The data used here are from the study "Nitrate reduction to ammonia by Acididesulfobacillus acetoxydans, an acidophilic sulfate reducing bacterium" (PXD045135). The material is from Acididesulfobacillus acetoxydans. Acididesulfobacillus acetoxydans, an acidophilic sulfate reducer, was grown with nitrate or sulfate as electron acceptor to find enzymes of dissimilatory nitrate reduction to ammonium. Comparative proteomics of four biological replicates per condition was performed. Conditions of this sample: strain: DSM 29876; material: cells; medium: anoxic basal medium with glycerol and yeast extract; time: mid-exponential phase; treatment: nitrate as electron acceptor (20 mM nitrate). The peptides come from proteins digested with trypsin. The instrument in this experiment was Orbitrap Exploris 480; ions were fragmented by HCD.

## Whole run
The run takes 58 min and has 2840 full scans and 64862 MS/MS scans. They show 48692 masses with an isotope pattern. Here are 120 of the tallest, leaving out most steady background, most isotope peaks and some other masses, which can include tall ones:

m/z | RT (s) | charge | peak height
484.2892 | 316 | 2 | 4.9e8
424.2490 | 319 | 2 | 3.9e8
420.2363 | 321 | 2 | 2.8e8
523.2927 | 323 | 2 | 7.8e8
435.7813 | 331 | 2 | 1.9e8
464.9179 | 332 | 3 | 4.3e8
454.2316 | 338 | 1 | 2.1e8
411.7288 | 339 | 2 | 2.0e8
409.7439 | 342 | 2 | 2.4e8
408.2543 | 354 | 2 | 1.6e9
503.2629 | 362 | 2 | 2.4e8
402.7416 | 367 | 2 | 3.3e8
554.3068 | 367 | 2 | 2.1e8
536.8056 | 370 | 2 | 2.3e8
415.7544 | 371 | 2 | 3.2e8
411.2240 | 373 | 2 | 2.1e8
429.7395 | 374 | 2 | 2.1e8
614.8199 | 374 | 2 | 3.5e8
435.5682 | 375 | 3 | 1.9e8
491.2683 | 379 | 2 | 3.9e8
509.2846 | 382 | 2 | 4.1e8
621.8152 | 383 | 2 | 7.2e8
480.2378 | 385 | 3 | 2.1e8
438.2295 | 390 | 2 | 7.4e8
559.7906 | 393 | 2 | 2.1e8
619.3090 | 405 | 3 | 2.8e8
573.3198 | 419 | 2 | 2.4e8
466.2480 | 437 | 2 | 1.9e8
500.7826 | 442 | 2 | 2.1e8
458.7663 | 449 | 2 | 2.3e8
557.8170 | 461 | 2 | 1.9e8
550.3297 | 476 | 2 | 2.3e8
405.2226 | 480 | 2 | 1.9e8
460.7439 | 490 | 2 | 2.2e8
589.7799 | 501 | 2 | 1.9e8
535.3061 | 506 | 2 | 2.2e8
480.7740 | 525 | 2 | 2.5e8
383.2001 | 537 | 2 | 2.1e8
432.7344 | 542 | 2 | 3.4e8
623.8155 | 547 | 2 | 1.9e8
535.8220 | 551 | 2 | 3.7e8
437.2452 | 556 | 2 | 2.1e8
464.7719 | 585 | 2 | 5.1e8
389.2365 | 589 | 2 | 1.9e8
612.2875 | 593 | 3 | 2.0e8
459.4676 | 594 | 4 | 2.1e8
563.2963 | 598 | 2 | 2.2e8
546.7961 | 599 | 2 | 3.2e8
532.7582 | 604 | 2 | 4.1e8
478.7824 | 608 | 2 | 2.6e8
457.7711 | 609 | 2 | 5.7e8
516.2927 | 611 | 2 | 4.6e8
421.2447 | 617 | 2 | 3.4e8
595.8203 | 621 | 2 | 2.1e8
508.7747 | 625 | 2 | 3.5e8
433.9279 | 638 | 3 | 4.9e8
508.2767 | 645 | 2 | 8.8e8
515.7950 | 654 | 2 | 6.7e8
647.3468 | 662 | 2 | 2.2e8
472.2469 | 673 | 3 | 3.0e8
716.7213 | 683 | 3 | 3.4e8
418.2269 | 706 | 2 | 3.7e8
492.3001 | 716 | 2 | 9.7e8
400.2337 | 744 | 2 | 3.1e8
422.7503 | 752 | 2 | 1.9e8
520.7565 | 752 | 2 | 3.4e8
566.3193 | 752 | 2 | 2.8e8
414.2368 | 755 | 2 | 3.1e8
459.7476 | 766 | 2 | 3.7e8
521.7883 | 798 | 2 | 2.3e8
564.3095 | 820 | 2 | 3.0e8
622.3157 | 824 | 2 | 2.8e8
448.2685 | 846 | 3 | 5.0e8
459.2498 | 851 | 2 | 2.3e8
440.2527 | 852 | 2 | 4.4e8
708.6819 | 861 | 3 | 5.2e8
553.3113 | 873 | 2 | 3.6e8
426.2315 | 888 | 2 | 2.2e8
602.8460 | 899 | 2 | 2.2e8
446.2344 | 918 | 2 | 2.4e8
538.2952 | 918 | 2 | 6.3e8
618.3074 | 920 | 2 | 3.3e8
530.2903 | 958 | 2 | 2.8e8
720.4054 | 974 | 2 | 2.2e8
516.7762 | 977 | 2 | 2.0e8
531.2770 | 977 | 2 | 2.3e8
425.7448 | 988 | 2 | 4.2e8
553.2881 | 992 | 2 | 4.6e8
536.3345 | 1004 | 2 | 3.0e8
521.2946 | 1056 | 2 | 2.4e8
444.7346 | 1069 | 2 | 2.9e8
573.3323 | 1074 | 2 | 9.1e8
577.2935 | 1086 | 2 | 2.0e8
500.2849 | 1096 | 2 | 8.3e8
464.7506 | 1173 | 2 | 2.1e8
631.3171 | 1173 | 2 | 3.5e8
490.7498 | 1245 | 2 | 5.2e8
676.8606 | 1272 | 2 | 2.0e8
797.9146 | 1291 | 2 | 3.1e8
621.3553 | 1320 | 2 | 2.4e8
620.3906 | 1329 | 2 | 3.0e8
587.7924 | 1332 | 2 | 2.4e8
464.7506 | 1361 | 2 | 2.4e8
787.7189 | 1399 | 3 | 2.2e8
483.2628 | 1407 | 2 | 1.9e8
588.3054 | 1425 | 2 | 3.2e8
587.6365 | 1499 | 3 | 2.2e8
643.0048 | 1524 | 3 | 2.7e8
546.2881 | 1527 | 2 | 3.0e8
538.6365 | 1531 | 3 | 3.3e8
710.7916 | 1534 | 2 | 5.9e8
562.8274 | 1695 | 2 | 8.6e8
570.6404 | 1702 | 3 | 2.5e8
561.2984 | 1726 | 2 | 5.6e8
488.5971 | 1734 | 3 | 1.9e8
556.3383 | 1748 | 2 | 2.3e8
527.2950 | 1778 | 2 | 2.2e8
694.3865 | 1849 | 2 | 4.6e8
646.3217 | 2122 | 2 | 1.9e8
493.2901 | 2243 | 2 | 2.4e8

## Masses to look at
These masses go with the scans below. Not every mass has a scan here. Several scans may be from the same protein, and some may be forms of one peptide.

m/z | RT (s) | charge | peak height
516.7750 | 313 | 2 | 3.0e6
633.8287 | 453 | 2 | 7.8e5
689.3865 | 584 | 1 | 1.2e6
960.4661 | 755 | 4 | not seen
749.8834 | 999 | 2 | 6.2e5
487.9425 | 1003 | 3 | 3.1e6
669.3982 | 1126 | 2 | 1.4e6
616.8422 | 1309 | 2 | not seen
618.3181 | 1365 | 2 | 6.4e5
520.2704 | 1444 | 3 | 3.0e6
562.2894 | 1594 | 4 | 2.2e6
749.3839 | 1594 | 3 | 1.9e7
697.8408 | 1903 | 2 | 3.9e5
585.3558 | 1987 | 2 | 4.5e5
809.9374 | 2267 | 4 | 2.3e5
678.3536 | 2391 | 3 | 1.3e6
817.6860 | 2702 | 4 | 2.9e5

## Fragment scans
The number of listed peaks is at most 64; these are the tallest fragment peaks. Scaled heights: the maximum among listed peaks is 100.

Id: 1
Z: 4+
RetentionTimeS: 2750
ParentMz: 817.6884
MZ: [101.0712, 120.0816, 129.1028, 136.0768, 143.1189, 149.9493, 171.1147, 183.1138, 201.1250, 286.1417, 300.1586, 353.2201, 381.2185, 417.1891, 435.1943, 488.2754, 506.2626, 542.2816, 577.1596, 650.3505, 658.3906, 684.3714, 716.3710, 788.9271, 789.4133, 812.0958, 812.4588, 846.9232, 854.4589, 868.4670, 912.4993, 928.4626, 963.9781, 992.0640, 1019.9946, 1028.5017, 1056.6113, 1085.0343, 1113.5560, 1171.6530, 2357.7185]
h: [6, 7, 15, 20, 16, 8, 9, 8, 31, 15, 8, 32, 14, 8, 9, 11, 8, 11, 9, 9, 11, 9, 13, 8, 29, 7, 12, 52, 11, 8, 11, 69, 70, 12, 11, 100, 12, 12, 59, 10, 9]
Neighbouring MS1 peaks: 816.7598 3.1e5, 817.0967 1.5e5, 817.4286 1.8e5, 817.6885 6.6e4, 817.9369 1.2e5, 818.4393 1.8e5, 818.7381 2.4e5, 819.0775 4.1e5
Match: no confident match

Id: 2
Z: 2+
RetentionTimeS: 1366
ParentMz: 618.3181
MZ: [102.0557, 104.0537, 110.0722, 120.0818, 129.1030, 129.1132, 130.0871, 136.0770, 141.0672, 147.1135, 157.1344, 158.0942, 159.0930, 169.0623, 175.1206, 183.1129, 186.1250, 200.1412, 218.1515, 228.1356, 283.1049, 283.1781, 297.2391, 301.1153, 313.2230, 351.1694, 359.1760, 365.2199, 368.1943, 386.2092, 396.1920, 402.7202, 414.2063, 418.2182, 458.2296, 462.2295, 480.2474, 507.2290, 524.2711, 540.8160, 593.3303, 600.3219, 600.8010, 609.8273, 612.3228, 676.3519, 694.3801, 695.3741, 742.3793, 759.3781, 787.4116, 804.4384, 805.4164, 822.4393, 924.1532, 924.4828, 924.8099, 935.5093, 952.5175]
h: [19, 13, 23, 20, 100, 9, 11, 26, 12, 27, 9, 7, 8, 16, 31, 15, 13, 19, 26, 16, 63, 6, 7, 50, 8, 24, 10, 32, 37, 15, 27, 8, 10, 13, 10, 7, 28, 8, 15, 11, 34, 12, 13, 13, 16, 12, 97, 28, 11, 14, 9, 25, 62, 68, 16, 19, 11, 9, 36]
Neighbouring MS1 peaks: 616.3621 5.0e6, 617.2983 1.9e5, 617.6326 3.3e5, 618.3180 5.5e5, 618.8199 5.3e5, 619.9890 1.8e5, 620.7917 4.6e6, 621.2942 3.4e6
Match: EGNIQTLDFAK
How sure: 0.99
Annotation: 129.1030 -> y1-H2O+ | 694.3801 -> y6+ | 822.4393 -> y7+ | 283.1049 -> b3-H2O+ | 805.4164 -> y7-NH3+ | 301.1153 -> b3+ | 593.3303 -> y5+ | 365.2199 -> y3+ | 480.2474 -> y4+ | 147.1135 -> y1+ | 396.1920 -> b4-H2O+ | 218.1515 -> y2+ | 120.0818 -> F immonium | 200.1412 -> y2-H2O+ | 102.0557 -> a1+ | 228.1356 -> int NI | 169.0623 -> b2-H2O+ | 130.0871 -> y1-NH3+ | 458.2296 -> int QTLD | 402.7202 -> y7-H2O++

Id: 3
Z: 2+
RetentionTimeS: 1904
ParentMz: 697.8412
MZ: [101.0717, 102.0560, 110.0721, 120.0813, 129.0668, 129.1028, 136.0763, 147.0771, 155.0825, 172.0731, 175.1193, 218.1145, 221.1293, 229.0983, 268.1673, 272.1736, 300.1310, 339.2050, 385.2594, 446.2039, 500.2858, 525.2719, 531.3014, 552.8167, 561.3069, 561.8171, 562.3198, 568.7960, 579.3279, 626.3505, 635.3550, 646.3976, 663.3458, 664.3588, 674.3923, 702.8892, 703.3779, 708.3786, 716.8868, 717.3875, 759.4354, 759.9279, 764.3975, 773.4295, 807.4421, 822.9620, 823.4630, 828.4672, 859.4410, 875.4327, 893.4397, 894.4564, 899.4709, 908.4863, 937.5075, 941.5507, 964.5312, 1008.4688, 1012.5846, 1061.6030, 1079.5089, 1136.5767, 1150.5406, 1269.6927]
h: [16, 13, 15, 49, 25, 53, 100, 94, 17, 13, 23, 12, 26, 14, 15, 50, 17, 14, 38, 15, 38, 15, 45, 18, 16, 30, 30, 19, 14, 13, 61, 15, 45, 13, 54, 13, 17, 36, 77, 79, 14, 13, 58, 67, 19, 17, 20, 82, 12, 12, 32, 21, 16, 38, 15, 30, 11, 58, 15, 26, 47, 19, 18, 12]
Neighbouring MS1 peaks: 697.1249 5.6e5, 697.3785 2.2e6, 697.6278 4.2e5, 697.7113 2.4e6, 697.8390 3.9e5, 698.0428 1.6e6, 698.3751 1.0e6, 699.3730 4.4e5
Match: EEPMTVEGFLSR
How sure: 0.90
Annotation: 120.0813 -> F immonium | 908.4863 -> y8+ | 708.3786 -> y6+ | 175.1193 -> y1+ | 568.7960 -> y10++ | 1136.5767 -> y10+ | 807.4421 -> y7+ | 579.3279 -> y5+ | 102.0560 -> a1+

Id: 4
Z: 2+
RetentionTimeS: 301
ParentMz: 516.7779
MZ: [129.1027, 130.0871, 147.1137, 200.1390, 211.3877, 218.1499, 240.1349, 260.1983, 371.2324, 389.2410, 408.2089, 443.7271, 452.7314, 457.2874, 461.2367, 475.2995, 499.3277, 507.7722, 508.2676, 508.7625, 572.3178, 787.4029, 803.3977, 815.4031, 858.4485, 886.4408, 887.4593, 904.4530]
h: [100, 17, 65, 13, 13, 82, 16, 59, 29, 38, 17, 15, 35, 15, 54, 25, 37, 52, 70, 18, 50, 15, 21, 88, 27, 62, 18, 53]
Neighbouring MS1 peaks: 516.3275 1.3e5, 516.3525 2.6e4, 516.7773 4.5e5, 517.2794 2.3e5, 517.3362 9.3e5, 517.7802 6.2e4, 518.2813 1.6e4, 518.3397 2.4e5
Match: KTARN(+0.98)GGEAK
How sure: 0.98
Annotation: 129.1027 -> y1-H2O+ | 815.4031 -> b8+ | 218.1499 -> y2+ | 508.2676 -> p-NH3++ | 147.1137 -> y1+ | 886.4408 -> b9+ | 461.2367 -> y5+ | 904.4530 -> y9+ | 507.7722 -> p-H2O++ | 572.3178 -> b5+ | 452.7314 -> y9++ | 858.4485 -> a9+ | 803.3977 -> y8+ | 408.2089 -> b8++ | 130.0871 -> y1-NH3+ | 443.7271 -> b9++ | 457.2874 -> b4+ | 200.1390 -> y2-H2O+

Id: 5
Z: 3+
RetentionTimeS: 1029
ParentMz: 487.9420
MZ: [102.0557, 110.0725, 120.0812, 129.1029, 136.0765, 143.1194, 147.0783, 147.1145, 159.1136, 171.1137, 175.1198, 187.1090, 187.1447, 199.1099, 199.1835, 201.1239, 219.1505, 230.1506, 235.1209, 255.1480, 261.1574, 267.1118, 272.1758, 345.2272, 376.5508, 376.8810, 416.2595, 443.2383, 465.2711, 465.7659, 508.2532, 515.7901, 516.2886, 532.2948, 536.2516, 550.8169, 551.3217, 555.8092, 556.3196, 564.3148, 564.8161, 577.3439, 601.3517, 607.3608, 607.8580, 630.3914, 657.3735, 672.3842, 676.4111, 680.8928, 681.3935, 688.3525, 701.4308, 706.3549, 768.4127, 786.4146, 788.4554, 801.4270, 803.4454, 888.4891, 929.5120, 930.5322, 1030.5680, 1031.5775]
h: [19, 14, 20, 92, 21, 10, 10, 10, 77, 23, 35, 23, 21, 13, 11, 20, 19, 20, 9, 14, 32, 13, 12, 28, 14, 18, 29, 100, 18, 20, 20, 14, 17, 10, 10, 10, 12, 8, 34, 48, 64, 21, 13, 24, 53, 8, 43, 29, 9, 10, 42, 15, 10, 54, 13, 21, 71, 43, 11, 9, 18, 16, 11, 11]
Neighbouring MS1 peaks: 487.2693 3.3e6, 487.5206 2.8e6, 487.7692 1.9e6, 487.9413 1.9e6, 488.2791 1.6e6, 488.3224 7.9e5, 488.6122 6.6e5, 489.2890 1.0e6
Match: TKALYVETIGNPR
How sure: 0.99
Annotation: 443.2383 -> y4+ | 657.3735 -> y6+ | 175.1198 -> y1+ | 556.3196 -> y5+ | 672.3842 -> y12-NH3++ | 577.3439 -> b5+ | 136.0765 -> Y immonium | 786.4146 -> y7+ | 230.1506 -> b2+ | 102.0557 -> E immonium | 255.1480 -> y2-NH3+ | 768.4127 -> y7-H2O+ | 272.1758 -> y2+ | 680.8928 -> y12++ | 888.4891 -> b8-H2O+ | 676.4111 -> b6+
Probably mixed in: TPHEALGIPTKEANAAGLR [z=4] - 199.1099 -> b2+ | 345.2272 -> y3+ | 536.2516 -> b5+ | 706.3549 -> b7+ | 801.4270 -> y8+ | 1030.5680 -> y10+

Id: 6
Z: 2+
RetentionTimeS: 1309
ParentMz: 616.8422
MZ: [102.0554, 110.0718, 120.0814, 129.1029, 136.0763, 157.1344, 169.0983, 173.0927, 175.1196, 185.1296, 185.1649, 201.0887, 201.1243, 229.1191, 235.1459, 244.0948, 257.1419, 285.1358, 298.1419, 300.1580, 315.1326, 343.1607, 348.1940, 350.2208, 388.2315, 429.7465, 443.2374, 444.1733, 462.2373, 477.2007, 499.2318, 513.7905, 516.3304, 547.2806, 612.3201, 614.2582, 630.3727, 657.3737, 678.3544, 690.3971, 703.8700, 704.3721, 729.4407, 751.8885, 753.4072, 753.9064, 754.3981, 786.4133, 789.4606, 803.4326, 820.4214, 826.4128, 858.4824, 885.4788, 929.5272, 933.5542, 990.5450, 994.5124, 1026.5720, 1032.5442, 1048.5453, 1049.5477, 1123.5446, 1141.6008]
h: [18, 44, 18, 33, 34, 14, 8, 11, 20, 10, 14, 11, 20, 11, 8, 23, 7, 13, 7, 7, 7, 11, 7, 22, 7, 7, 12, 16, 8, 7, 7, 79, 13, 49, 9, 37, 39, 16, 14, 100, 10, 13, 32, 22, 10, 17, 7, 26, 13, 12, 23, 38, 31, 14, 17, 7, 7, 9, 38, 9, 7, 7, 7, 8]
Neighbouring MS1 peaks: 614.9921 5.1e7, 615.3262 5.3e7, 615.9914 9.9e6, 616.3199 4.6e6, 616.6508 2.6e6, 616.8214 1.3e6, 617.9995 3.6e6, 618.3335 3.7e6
Compared with scan 5, the neutral mass is about 229.13 Da lighter. Recurring here: scan 5's y1+, y4+, y6+ and y7+.
Match: ALYVETIGNPR
How sure: 0.90
Annotation: 136.0763 -> Y immonium | 786.4133 -> y7+ | 175.1196 -> y1+ | 102.0554 -> E immonium | 657.3737 -> y6+ | 885.4788 -> y8+ | 157.1344 -> a2+ | 443.2374 -> y4+ | 185.1296 -> b2+ | 1049.5477 -> y9+ 13C | 1048.5453 -> y9+ | 348.1940 -> b3+
Probably mixed in: AENEVPIGFTR [z=2] - 201.0887 -> b2+ | 315.1326 -> b3+ | 444.1733 -> b4+ | 690.3971 -> y6+ | 789.4606 -> y7+ | 1032.5442 -> y9+

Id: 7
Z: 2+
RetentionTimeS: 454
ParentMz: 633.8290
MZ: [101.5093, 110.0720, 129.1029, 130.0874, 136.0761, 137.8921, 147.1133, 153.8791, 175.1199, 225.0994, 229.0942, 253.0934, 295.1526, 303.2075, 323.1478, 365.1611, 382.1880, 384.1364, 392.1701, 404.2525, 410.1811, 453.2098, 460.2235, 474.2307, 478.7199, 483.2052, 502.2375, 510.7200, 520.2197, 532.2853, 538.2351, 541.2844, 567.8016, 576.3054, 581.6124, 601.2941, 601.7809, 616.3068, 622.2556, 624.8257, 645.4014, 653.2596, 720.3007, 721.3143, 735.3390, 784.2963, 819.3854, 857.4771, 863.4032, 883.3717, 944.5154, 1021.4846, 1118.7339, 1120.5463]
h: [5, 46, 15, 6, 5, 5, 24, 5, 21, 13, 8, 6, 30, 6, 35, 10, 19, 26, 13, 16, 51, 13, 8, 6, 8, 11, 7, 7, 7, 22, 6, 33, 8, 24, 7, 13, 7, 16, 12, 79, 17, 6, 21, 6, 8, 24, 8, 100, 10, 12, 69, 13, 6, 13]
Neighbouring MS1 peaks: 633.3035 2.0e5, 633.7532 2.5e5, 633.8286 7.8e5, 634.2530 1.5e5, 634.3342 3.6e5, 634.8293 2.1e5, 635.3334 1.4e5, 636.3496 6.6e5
Match: GGAHSPDIQTGVK
How sure: 0.99
Annotation: 857.4771 -> y8+ | 624.8257 -> p-H2O++ | 944.5154 -> y9+ | 410.1811 -> b5+ | 110.0720 -> H immonium | 323.1478 -> b4+ | 541.2844 -> y10++ | 295.1526 -> a4+ | 147.1133 -> y1+ | 532.2853 -> y10-H2O++ | 382.1880 -> a5+ | 645.4014 -> y6+ | 404.2525 -> y4+ | 129.1029 -> y1-H2O+ | 225.0994 -> int HS | 1120.5463 -> b12+ | 1021.4846 -> b11+ | 392.1701 -> b5-H2O+ | 622.2556 -> b7+ | 863.4032 -> b9+ | 567.8016 -> y11-H2O++ | 735.3390 -> b8+ | 502.2375 -> b11-H2O++ | 303.2075 -> y3+ | 130.0874 -> y1-NH3+

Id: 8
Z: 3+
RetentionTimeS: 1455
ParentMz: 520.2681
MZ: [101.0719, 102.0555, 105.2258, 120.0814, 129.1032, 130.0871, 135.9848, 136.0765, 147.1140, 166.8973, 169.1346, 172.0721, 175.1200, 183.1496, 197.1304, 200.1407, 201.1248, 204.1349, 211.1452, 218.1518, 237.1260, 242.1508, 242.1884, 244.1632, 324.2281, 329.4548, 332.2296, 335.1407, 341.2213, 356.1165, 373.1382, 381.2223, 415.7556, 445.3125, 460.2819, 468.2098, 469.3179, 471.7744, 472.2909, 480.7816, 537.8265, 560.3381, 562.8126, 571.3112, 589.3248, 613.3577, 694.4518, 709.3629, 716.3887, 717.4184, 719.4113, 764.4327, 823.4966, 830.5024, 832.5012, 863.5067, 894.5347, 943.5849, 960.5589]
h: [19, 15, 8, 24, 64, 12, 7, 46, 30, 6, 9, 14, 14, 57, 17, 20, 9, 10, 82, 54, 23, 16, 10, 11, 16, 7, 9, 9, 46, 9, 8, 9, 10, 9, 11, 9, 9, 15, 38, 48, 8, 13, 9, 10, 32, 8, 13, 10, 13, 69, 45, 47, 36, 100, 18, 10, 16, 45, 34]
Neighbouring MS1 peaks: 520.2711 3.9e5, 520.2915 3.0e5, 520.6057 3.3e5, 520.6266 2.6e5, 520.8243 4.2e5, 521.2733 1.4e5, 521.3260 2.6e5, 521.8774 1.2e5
Match: NGYTYPVGFDLKGK
How sure: 0.90
Annotation: 129.1032 -> y1-H2O+ | 480.7816 -> y9++ | 764.4327 -> y7+ | 136.0765 -> Y immonium | 960.5589 -> y9+ | 147.1140 -> y1+ | 120.0814 -> F immonium | 471.7744 -> y9-H2O++ | 172.0721 -> b2+ | 560.3381 -> y5+ | 130.0871 -> y1-NH3+ | 204.1349 -> y2+ | 863.5067 -> y8+ | 445.3125 -> y4+ | 335.1407 -> b3+ | 332.2296 -> y3+
Probably mixed in: QDELLQISYKPPK [z=3] - 341.2213 -> y3+ | 373.1382 -> b3+ | 469.3179 -> y4+ | 719.4113 -> y6+ | 832.5012 -> y7+

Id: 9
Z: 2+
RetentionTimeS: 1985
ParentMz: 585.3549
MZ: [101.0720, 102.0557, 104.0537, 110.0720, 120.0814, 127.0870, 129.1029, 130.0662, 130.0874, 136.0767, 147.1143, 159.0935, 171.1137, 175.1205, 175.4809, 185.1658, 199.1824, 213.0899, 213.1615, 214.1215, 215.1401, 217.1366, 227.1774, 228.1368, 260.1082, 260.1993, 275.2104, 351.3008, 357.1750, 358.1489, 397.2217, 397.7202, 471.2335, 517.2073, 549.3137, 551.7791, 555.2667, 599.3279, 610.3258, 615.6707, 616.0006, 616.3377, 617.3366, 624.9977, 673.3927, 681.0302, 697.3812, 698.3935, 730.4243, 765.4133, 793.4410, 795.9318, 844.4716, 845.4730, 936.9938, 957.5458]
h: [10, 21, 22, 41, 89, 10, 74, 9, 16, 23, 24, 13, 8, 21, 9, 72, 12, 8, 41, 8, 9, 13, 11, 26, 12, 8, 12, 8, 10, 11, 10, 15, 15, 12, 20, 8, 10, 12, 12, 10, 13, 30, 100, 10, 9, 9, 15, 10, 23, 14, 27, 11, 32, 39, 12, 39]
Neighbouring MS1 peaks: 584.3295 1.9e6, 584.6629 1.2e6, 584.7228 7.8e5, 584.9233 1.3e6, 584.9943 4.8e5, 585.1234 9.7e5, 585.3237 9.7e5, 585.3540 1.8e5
Match: VLLNIPMELK
How sure: 0.99
Annotation: 617.3366 -> y5+ | 129.1029 -> y1-H2O+ | 185.1658 -> a2+ | 213.1615 -> b2+ | 957.5458 -> y8+ | 844.4716 -> y7+ | 147.1143 -> y1+ | 730.4243 -> y6+ | 104.0537 -> M immonium | 102.0557 -> E immonium | 130.0874 -> y1-NH3+ | 471.2335 -> int IPME | 599.3279 -> y5-H2O+ | 358.1489 -> int PME | 260.1993 -> y2+

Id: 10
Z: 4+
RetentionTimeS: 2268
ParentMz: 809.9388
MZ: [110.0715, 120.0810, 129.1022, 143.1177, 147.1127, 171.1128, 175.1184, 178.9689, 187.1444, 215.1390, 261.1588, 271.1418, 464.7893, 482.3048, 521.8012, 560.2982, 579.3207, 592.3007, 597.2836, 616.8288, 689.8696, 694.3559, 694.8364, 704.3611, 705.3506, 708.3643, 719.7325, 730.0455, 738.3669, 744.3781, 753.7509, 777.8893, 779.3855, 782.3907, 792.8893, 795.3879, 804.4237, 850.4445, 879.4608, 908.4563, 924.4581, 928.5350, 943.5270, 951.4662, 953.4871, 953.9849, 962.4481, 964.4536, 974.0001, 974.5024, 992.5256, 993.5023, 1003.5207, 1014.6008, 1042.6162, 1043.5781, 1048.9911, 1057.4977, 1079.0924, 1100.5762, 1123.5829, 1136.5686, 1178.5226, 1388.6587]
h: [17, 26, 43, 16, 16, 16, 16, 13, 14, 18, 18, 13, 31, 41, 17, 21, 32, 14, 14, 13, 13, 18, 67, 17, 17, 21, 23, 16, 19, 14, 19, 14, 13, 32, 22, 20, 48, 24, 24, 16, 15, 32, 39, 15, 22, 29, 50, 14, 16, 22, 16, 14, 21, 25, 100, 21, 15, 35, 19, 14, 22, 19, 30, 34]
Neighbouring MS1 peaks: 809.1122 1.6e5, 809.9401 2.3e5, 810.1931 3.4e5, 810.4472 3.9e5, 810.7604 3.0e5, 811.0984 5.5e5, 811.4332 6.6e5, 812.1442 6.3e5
Relative to scan 3, this peptide measures about 1842.06 Da heavier. Recurring here: scan 3's y1+, y5+, y6+ and y10+.
Match: IFKENYPVQIVGVNLKEEPMTVEGFLSR
How sure: 0.90
Annotation: 579.3207 -> y5+ | 953.9849 -> y17++ 13C | 120.0810 -> F immonium | 953.4871 -> y17++ | 1123.5829 -> y20++ | 974.5024 -> b8-NH3+ | 560.2982 -> b9++ | 708.3643 -> y6+ | 795.3879 -> b6+ | 1136.5686 -> y10+ | 261.1588 -> b2+ | 992.5256 -> b26+++ | 175.1184 -> y1+ | 616.8288 -> b10++
Probably mixed in: VLVRVDFNVPLSEGGQITDDTR [z=3] - 943.5270 -> b8+ | 962.4481 -> y9+ | 1178.5226 -> y11+ | 1388.6587 -> y13+

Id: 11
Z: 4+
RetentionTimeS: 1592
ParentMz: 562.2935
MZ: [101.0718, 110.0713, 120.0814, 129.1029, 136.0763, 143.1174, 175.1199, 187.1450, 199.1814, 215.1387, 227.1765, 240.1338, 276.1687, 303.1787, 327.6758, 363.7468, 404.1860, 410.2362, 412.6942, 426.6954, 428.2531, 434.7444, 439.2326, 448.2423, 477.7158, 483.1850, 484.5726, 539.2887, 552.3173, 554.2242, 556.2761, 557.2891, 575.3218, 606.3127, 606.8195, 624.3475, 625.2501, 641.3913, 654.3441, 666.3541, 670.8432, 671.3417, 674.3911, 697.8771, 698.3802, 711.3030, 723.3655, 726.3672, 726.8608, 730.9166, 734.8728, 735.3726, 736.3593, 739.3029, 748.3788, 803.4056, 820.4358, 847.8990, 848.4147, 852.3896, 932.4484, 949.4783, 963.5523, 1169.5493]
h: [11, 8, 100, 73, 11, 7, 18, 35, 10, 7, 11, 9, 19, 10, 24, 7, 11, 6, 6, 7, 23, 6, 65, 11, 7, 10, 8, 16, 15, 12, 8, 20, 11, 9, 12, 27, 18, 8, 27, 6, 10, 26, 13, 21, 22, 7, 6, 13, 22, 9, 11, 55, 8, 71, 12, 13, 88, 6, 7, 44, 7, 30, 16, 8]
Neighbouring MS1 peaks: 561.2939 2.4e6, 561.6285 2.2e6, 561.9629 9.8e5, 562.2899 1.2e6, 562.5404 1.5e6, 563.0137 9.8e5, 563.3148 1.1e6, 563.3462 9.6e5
Match: DTEHAANLFGLKEPGNIYTR
How sure: 0.90
Annotation: 120.0814 -> F immonium | 820.4358 -> y7+ | 739.3029 -> b7+ | 439.2326 -> y3+ | 852.3896 -> b8+ | 949.4783 -> y8+ | 624.3475 -> y11++ | 428.2531 -> int GLKE | 698.3802 -> y12++ 13C | 697.8771 -> y12++ | 276.1687 -> y2+ | 175.1199 -> y1+ | 625.2501 -> b6+ | 539.2887 -> y9++ | 552.3173 -> y4+ | 803.4056 -> y7-NH3+ | 554.2242 -> b5+ | 136.0763 -> Y immonium | 483.1850 -> b4+ | 110.0713 -> H immonium | 1169.5493 -> b11+ | 932.4484 -> y8-NH3+ | 711.3030 -> a7+ | 426.6954 -> b8++ | 666.3541 -> y5+ | 847.8990 -> b16++

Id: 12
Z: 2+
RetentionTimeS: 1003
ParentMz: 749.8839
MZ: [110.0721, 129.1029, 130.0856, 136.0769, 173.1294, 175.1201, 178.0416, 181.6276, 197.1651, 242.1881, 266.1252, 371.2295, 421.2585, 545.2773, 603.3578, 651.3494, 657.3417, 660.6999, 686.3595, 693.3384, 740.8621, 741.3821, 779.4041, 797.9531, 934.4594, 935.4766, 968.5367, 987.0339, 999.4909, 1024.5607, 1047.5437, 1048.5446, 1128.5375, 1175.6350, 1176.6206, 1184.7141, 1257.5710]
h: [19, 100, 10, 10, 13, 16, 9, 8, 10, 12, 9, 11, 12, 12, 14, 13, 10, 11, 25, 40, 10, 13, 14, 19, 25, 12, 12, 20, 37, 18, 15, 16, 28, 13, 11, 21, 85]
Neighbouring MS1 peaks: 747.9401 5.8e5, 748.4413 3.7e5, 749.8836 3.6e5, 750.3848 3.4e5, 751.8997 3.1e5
Match: LKEEGYQTEFVR
How sure: 0.99
Annotation: 1257.5710 -> y10+ | 693.3384 -> y11++ | 999.4909 -> y8+ | 1128.5375 -> y9+ | 175.1201 -> y1+ | 779.4041 -> y6+ | 651.3494 -> y5+ | 421.2585 -> y3+ | 242.1881 -> b2+ | 371.2295 -> b3+ | 740.8621 -> p-H2O++ | 136.0769 -> Y immonium

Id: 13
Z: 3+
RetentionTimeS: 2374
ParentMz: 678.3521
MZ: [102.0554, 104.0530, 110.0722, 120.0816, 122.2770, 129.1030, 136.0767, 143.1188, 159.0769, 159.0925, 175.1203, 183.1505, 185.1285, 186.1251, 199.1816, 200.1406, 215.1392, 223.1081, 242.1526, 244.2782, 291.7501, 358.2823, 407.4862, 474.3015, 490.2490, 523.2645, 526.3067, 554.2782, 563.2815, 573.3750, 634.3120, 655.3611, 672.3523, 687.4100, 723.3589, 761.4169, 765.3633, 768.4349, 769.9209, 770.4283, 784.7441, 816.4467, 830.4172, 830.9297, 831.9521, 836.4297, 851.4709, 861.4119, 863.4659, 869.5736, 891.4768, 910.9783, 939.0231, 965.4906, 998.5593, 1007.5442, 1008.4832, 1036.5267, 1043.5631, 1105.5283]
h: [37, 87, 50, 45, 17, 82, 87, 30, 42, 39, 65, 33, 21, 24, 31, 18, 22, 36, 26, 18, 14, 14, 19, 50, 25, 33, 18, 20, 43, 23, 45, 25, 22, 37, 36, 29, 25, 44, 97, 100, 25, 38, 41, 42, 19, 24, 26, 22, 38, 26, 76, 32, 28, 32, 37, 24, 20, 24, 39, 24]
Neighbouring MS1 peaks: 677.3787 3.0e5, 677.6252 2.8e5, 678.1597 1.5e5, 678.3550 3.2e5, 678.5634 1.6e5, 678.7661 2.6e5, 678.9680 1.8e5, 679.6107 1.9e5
Match: HVQTGPLTYAELSQWFR
How sure: 0.90
Annotation: 136.0767 -> Y immonium | 175.1203 -> y1+ | 110.0722 -> H immonium | 120.0816 -> F immonium | 159.0925 -> W immonium | 816.4467 -> b8-H2O+ | 102.0554 -> E immonium | 723.3589 -> y5+ | 523.2645 -> b5+ | 965.4906 -> y7+ | 490.2490 -> b9-H2O++ | 1036.5267 -> y8+ | 672.3523 -> p-H2O+++

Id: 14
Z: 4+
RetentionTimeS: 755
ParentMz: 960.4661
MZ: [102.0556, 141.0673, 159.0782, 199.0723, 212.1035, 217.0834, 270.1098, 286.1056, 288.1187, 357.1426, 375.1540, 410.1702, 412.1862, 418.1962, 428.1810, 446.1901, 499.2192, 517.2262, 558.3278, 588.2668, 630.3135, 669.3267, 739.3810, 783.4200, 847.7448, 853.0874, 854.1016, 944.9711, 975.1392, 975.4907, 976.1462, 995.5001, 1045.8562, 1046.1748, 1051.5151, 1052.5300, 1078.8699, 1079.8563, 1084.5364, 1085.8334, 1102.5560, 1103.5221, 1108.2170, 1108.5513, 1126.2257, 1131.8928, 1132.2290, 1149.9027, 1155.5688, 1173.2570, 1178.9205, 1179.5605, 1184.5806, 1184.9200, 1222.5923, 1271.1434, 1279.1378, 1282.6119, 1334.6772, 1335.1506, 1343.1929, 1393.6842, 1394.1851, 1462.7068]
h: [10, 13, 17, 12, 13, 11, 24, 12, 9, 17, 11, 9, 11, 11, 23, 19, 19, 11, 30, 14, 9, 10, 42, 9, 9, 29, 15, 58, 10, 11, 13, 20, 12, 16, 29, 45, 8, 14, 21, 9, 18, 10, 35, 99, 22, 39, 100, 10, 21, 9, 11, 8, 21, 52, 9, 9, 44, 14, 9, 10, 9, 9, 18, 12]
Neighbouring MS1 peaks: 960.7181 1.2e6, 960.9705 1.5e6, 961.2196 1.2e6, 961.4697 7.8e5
Match: ASESAAAVTQHTQPNQDLTPAQDHRNEGTPQPLNSK
How sure: 0.90
Annotation: 1132.2290 -> y31+++ 13C | 1108.5513 -> y30+++ 13C | 944.9711 -> y17++ | 1052.5300 -> y10-H2O+ | 1279.1378 -> y23++ | 739.3810 -> y13++ | 1131.8928 -> y31+++ | 1108.2170 -> y30+++ | 558.3278 -> y5+ | 853.0874 -> y23+++ | 1051.5151 -> y28+++ | 270.1098 -> b3-H2O+ | 428.1810 -> b5-H2O+ | 1084.5364 -> y29+++ | 1155.5688 -> y32+++ | 1184.5806 -> y11+ | 995.5001 -> y18++ | 446.1901 -> b5+ | 499.2192 -> b6-H2O+ | 1394.1851 -> y25++ 13C | 159.0782 -> b2+ | 357.1426 -> b4-H2O+ | 1282.6119 -> b13+ | 588.2668 -> b7+ | 212.1035 -> int PN | 141.0673 -> b2-H2O+ | 199.0723 -> int SE-H2O | 412.1862 -> int PAQD | 375.1540 -> b4+ | 418.1962 -> a5+ | 217.0834 -> int SE | 517.2262 -> b6+ | 975.1392 -> y26+++ | 102.0556 -> E immonium | 669.3267 -> b8-H2O+ | 630.3135 -> y17+++ | 1393.6842 -> y25++ | 288.1187 -> b3+

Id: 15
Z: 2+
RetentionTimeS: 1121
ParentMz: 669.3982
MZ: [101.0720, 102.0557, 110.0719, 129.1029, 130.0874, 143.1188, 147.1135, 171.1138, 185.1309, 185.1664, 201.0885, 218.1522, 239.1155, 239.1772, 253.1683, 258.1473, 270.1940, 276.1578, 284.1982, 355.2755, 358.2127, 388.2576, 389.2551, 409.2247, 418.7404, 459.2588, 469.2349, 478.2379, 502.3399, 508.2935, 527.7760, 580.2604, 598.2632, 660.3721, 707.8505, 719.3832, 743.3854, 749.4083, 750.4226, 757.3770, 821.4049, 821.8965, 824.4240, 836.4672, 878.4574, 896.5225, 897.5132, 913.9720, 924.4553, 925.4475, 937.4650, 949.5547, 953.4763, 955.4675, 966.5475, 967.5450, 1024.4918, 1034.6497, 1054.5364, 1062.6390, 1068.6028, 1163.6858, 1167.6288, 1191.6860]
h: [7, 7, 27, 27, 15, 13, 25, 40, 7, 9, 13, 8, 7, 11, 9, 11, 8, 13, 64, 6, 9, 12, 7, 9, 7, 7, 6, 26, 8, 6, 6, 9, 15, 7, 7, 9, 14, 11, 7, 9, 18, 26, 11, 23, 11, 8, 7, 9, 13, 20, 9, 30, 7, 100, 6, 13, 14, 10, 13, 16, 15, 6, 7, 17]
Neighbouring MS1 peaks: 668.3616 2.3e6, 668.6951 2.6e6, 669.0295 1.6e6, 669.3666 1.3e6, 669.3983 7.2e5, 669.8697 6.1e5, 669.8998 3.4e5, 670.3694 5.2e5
Match: IRPVSPGELIEK
How sure: 0.90
Annotation: 949.5547 -> b9+ | 129.1029 -> y1-H2O+ | 147.1135 -> y1+ | 836.4672 -> b8+ | 1191.6860 -> b11+ | 1062.6390 -> b10+ | 1068.6028 -> y10+ | 130.0874 -> y1-NH3+ | 276.1578 -> y2+ | 258.1473 -> y2-H2O+ | 1034.6497 -> a10+ | 253.1683 -> b2-NH3+ | 270.1940 -> b2+ | 102.0557 -> E immonium | 418.7404 -> b8++ | 1163.6858 -> a11+
Probably mixed in: VALVPDHFTPNK [z=2] - 171.1138 -> b2+ | 284.1982 -> b3+ | 358.2127 -> y3+ | 459.2588 -> y4+ | 743.3854 -> y6+ | 955.4675 -> y8+ | 1054.5364 -> y9+ | 1167.6288 -> y10+

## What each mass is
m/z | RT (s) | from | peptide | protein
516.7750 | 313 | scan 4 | KTARN(+0.98)GGEAK | CxxC-x17-CxxC domain protein (A0A8S0W6B8)
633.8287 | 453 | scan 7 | GGAHSPDIQTGVK | PucR C-terminal helix-turn-helix domain protein (A0A8S0VY46)
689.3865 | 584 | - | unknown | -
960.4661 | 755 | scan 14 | ASESAAAVTQHTQPNQDLTPAQDHRNEGTPQPLNSK | GDSL-like Lipase/Acylhydrolase family (A0A8S0VYL0)
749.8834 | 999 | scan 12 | LKEEGYQTEFVR | PucR C-terminal helix-turn-helix domain protein (A0A8S0VY46)
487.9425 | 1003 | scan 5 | TKALYVETIGNPR | O-succinylhomoserine sulfhydrylase (A0A8S0VW37)
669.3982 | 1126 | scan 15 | IRPVSPGELIEK | histidine kinase (A0A8S0WWT3)
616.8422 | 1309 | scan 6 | ALYVETIGNPR | O-succinylhomoserine sulfhydrylase (A0A8S0VW37)
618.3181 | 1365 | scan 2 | EGNIQTLDFAK | GDSL-like Lipase/Acylhydrolase family (A0A8S0VYL0)
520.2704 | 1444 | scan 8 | NGYTYPVGFDLKGK | Peroxiredoxin (A0A8S0Y3B6)
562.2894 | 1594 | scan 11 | DTEHAANLFGLKEPGNIYTR | O-succinylhomoserine sulfhydrylase (A0A8S0VW37)
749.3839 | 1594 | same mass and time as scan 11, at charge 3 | DTEHAANLFGLKEPGNIYTR | O-succinylhomoserine sulfhydrylase (A0A8S0VW37)
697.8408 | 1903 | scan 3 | EEPMTVEGFLSR | Peroxiredoxin (A0A8S0Y3B6)
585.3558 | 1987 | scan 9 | VLLNIPMELK | histidine kinase (A0A8S0WWT3)
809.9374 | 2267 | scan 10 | IFKENYPVQIVGVNLKEEPMTVEGFLSR | Peroxiredoxin (A0A8S0Y3B6)
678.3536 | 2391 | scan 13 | HVQTGPLTYAELSQWFR | Peroxiredoxin (A0A8S0Y3B6)
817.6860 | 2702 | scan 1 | unknown | -

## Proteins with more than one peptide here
- Scans 2 and 14: 2 peptides of GDSL-like Lipase/Acylhydrolase family (DEACI_2095, A0A8S0VYL0). These scans cover residues 87-122 and 247-257 of its 296 residues.
- Scans 3, 8, 10 and 13: 4 peptides of Peroxiredoxin (DEACI_2586, A0A8S0Y3B6). These scans cover residues 152-193 and 217-233 of its 240 residues.
- Scans 5, 6 and 11: 3 peptides of O-succinylhomoserine sulfhydrylase (DEACI_1036, A0A8S0VW37). These scans cover residues 41-60 and 150-162 of its 429 residues.
- Scans 7 and 12: 2 peptides of PucR C-terminal helix-turn-helix domain protein (DEACI_1721, A0A8S0VY46). These scans cover residues 151-162 and 199-211 of its 556 residues.
- Scans 9 and 15: 2 peptides of histidine kinase (DEACI_1084, A0A8S0WWT3). These scans cover residues 175-186 and 189-198 of its 324 residues.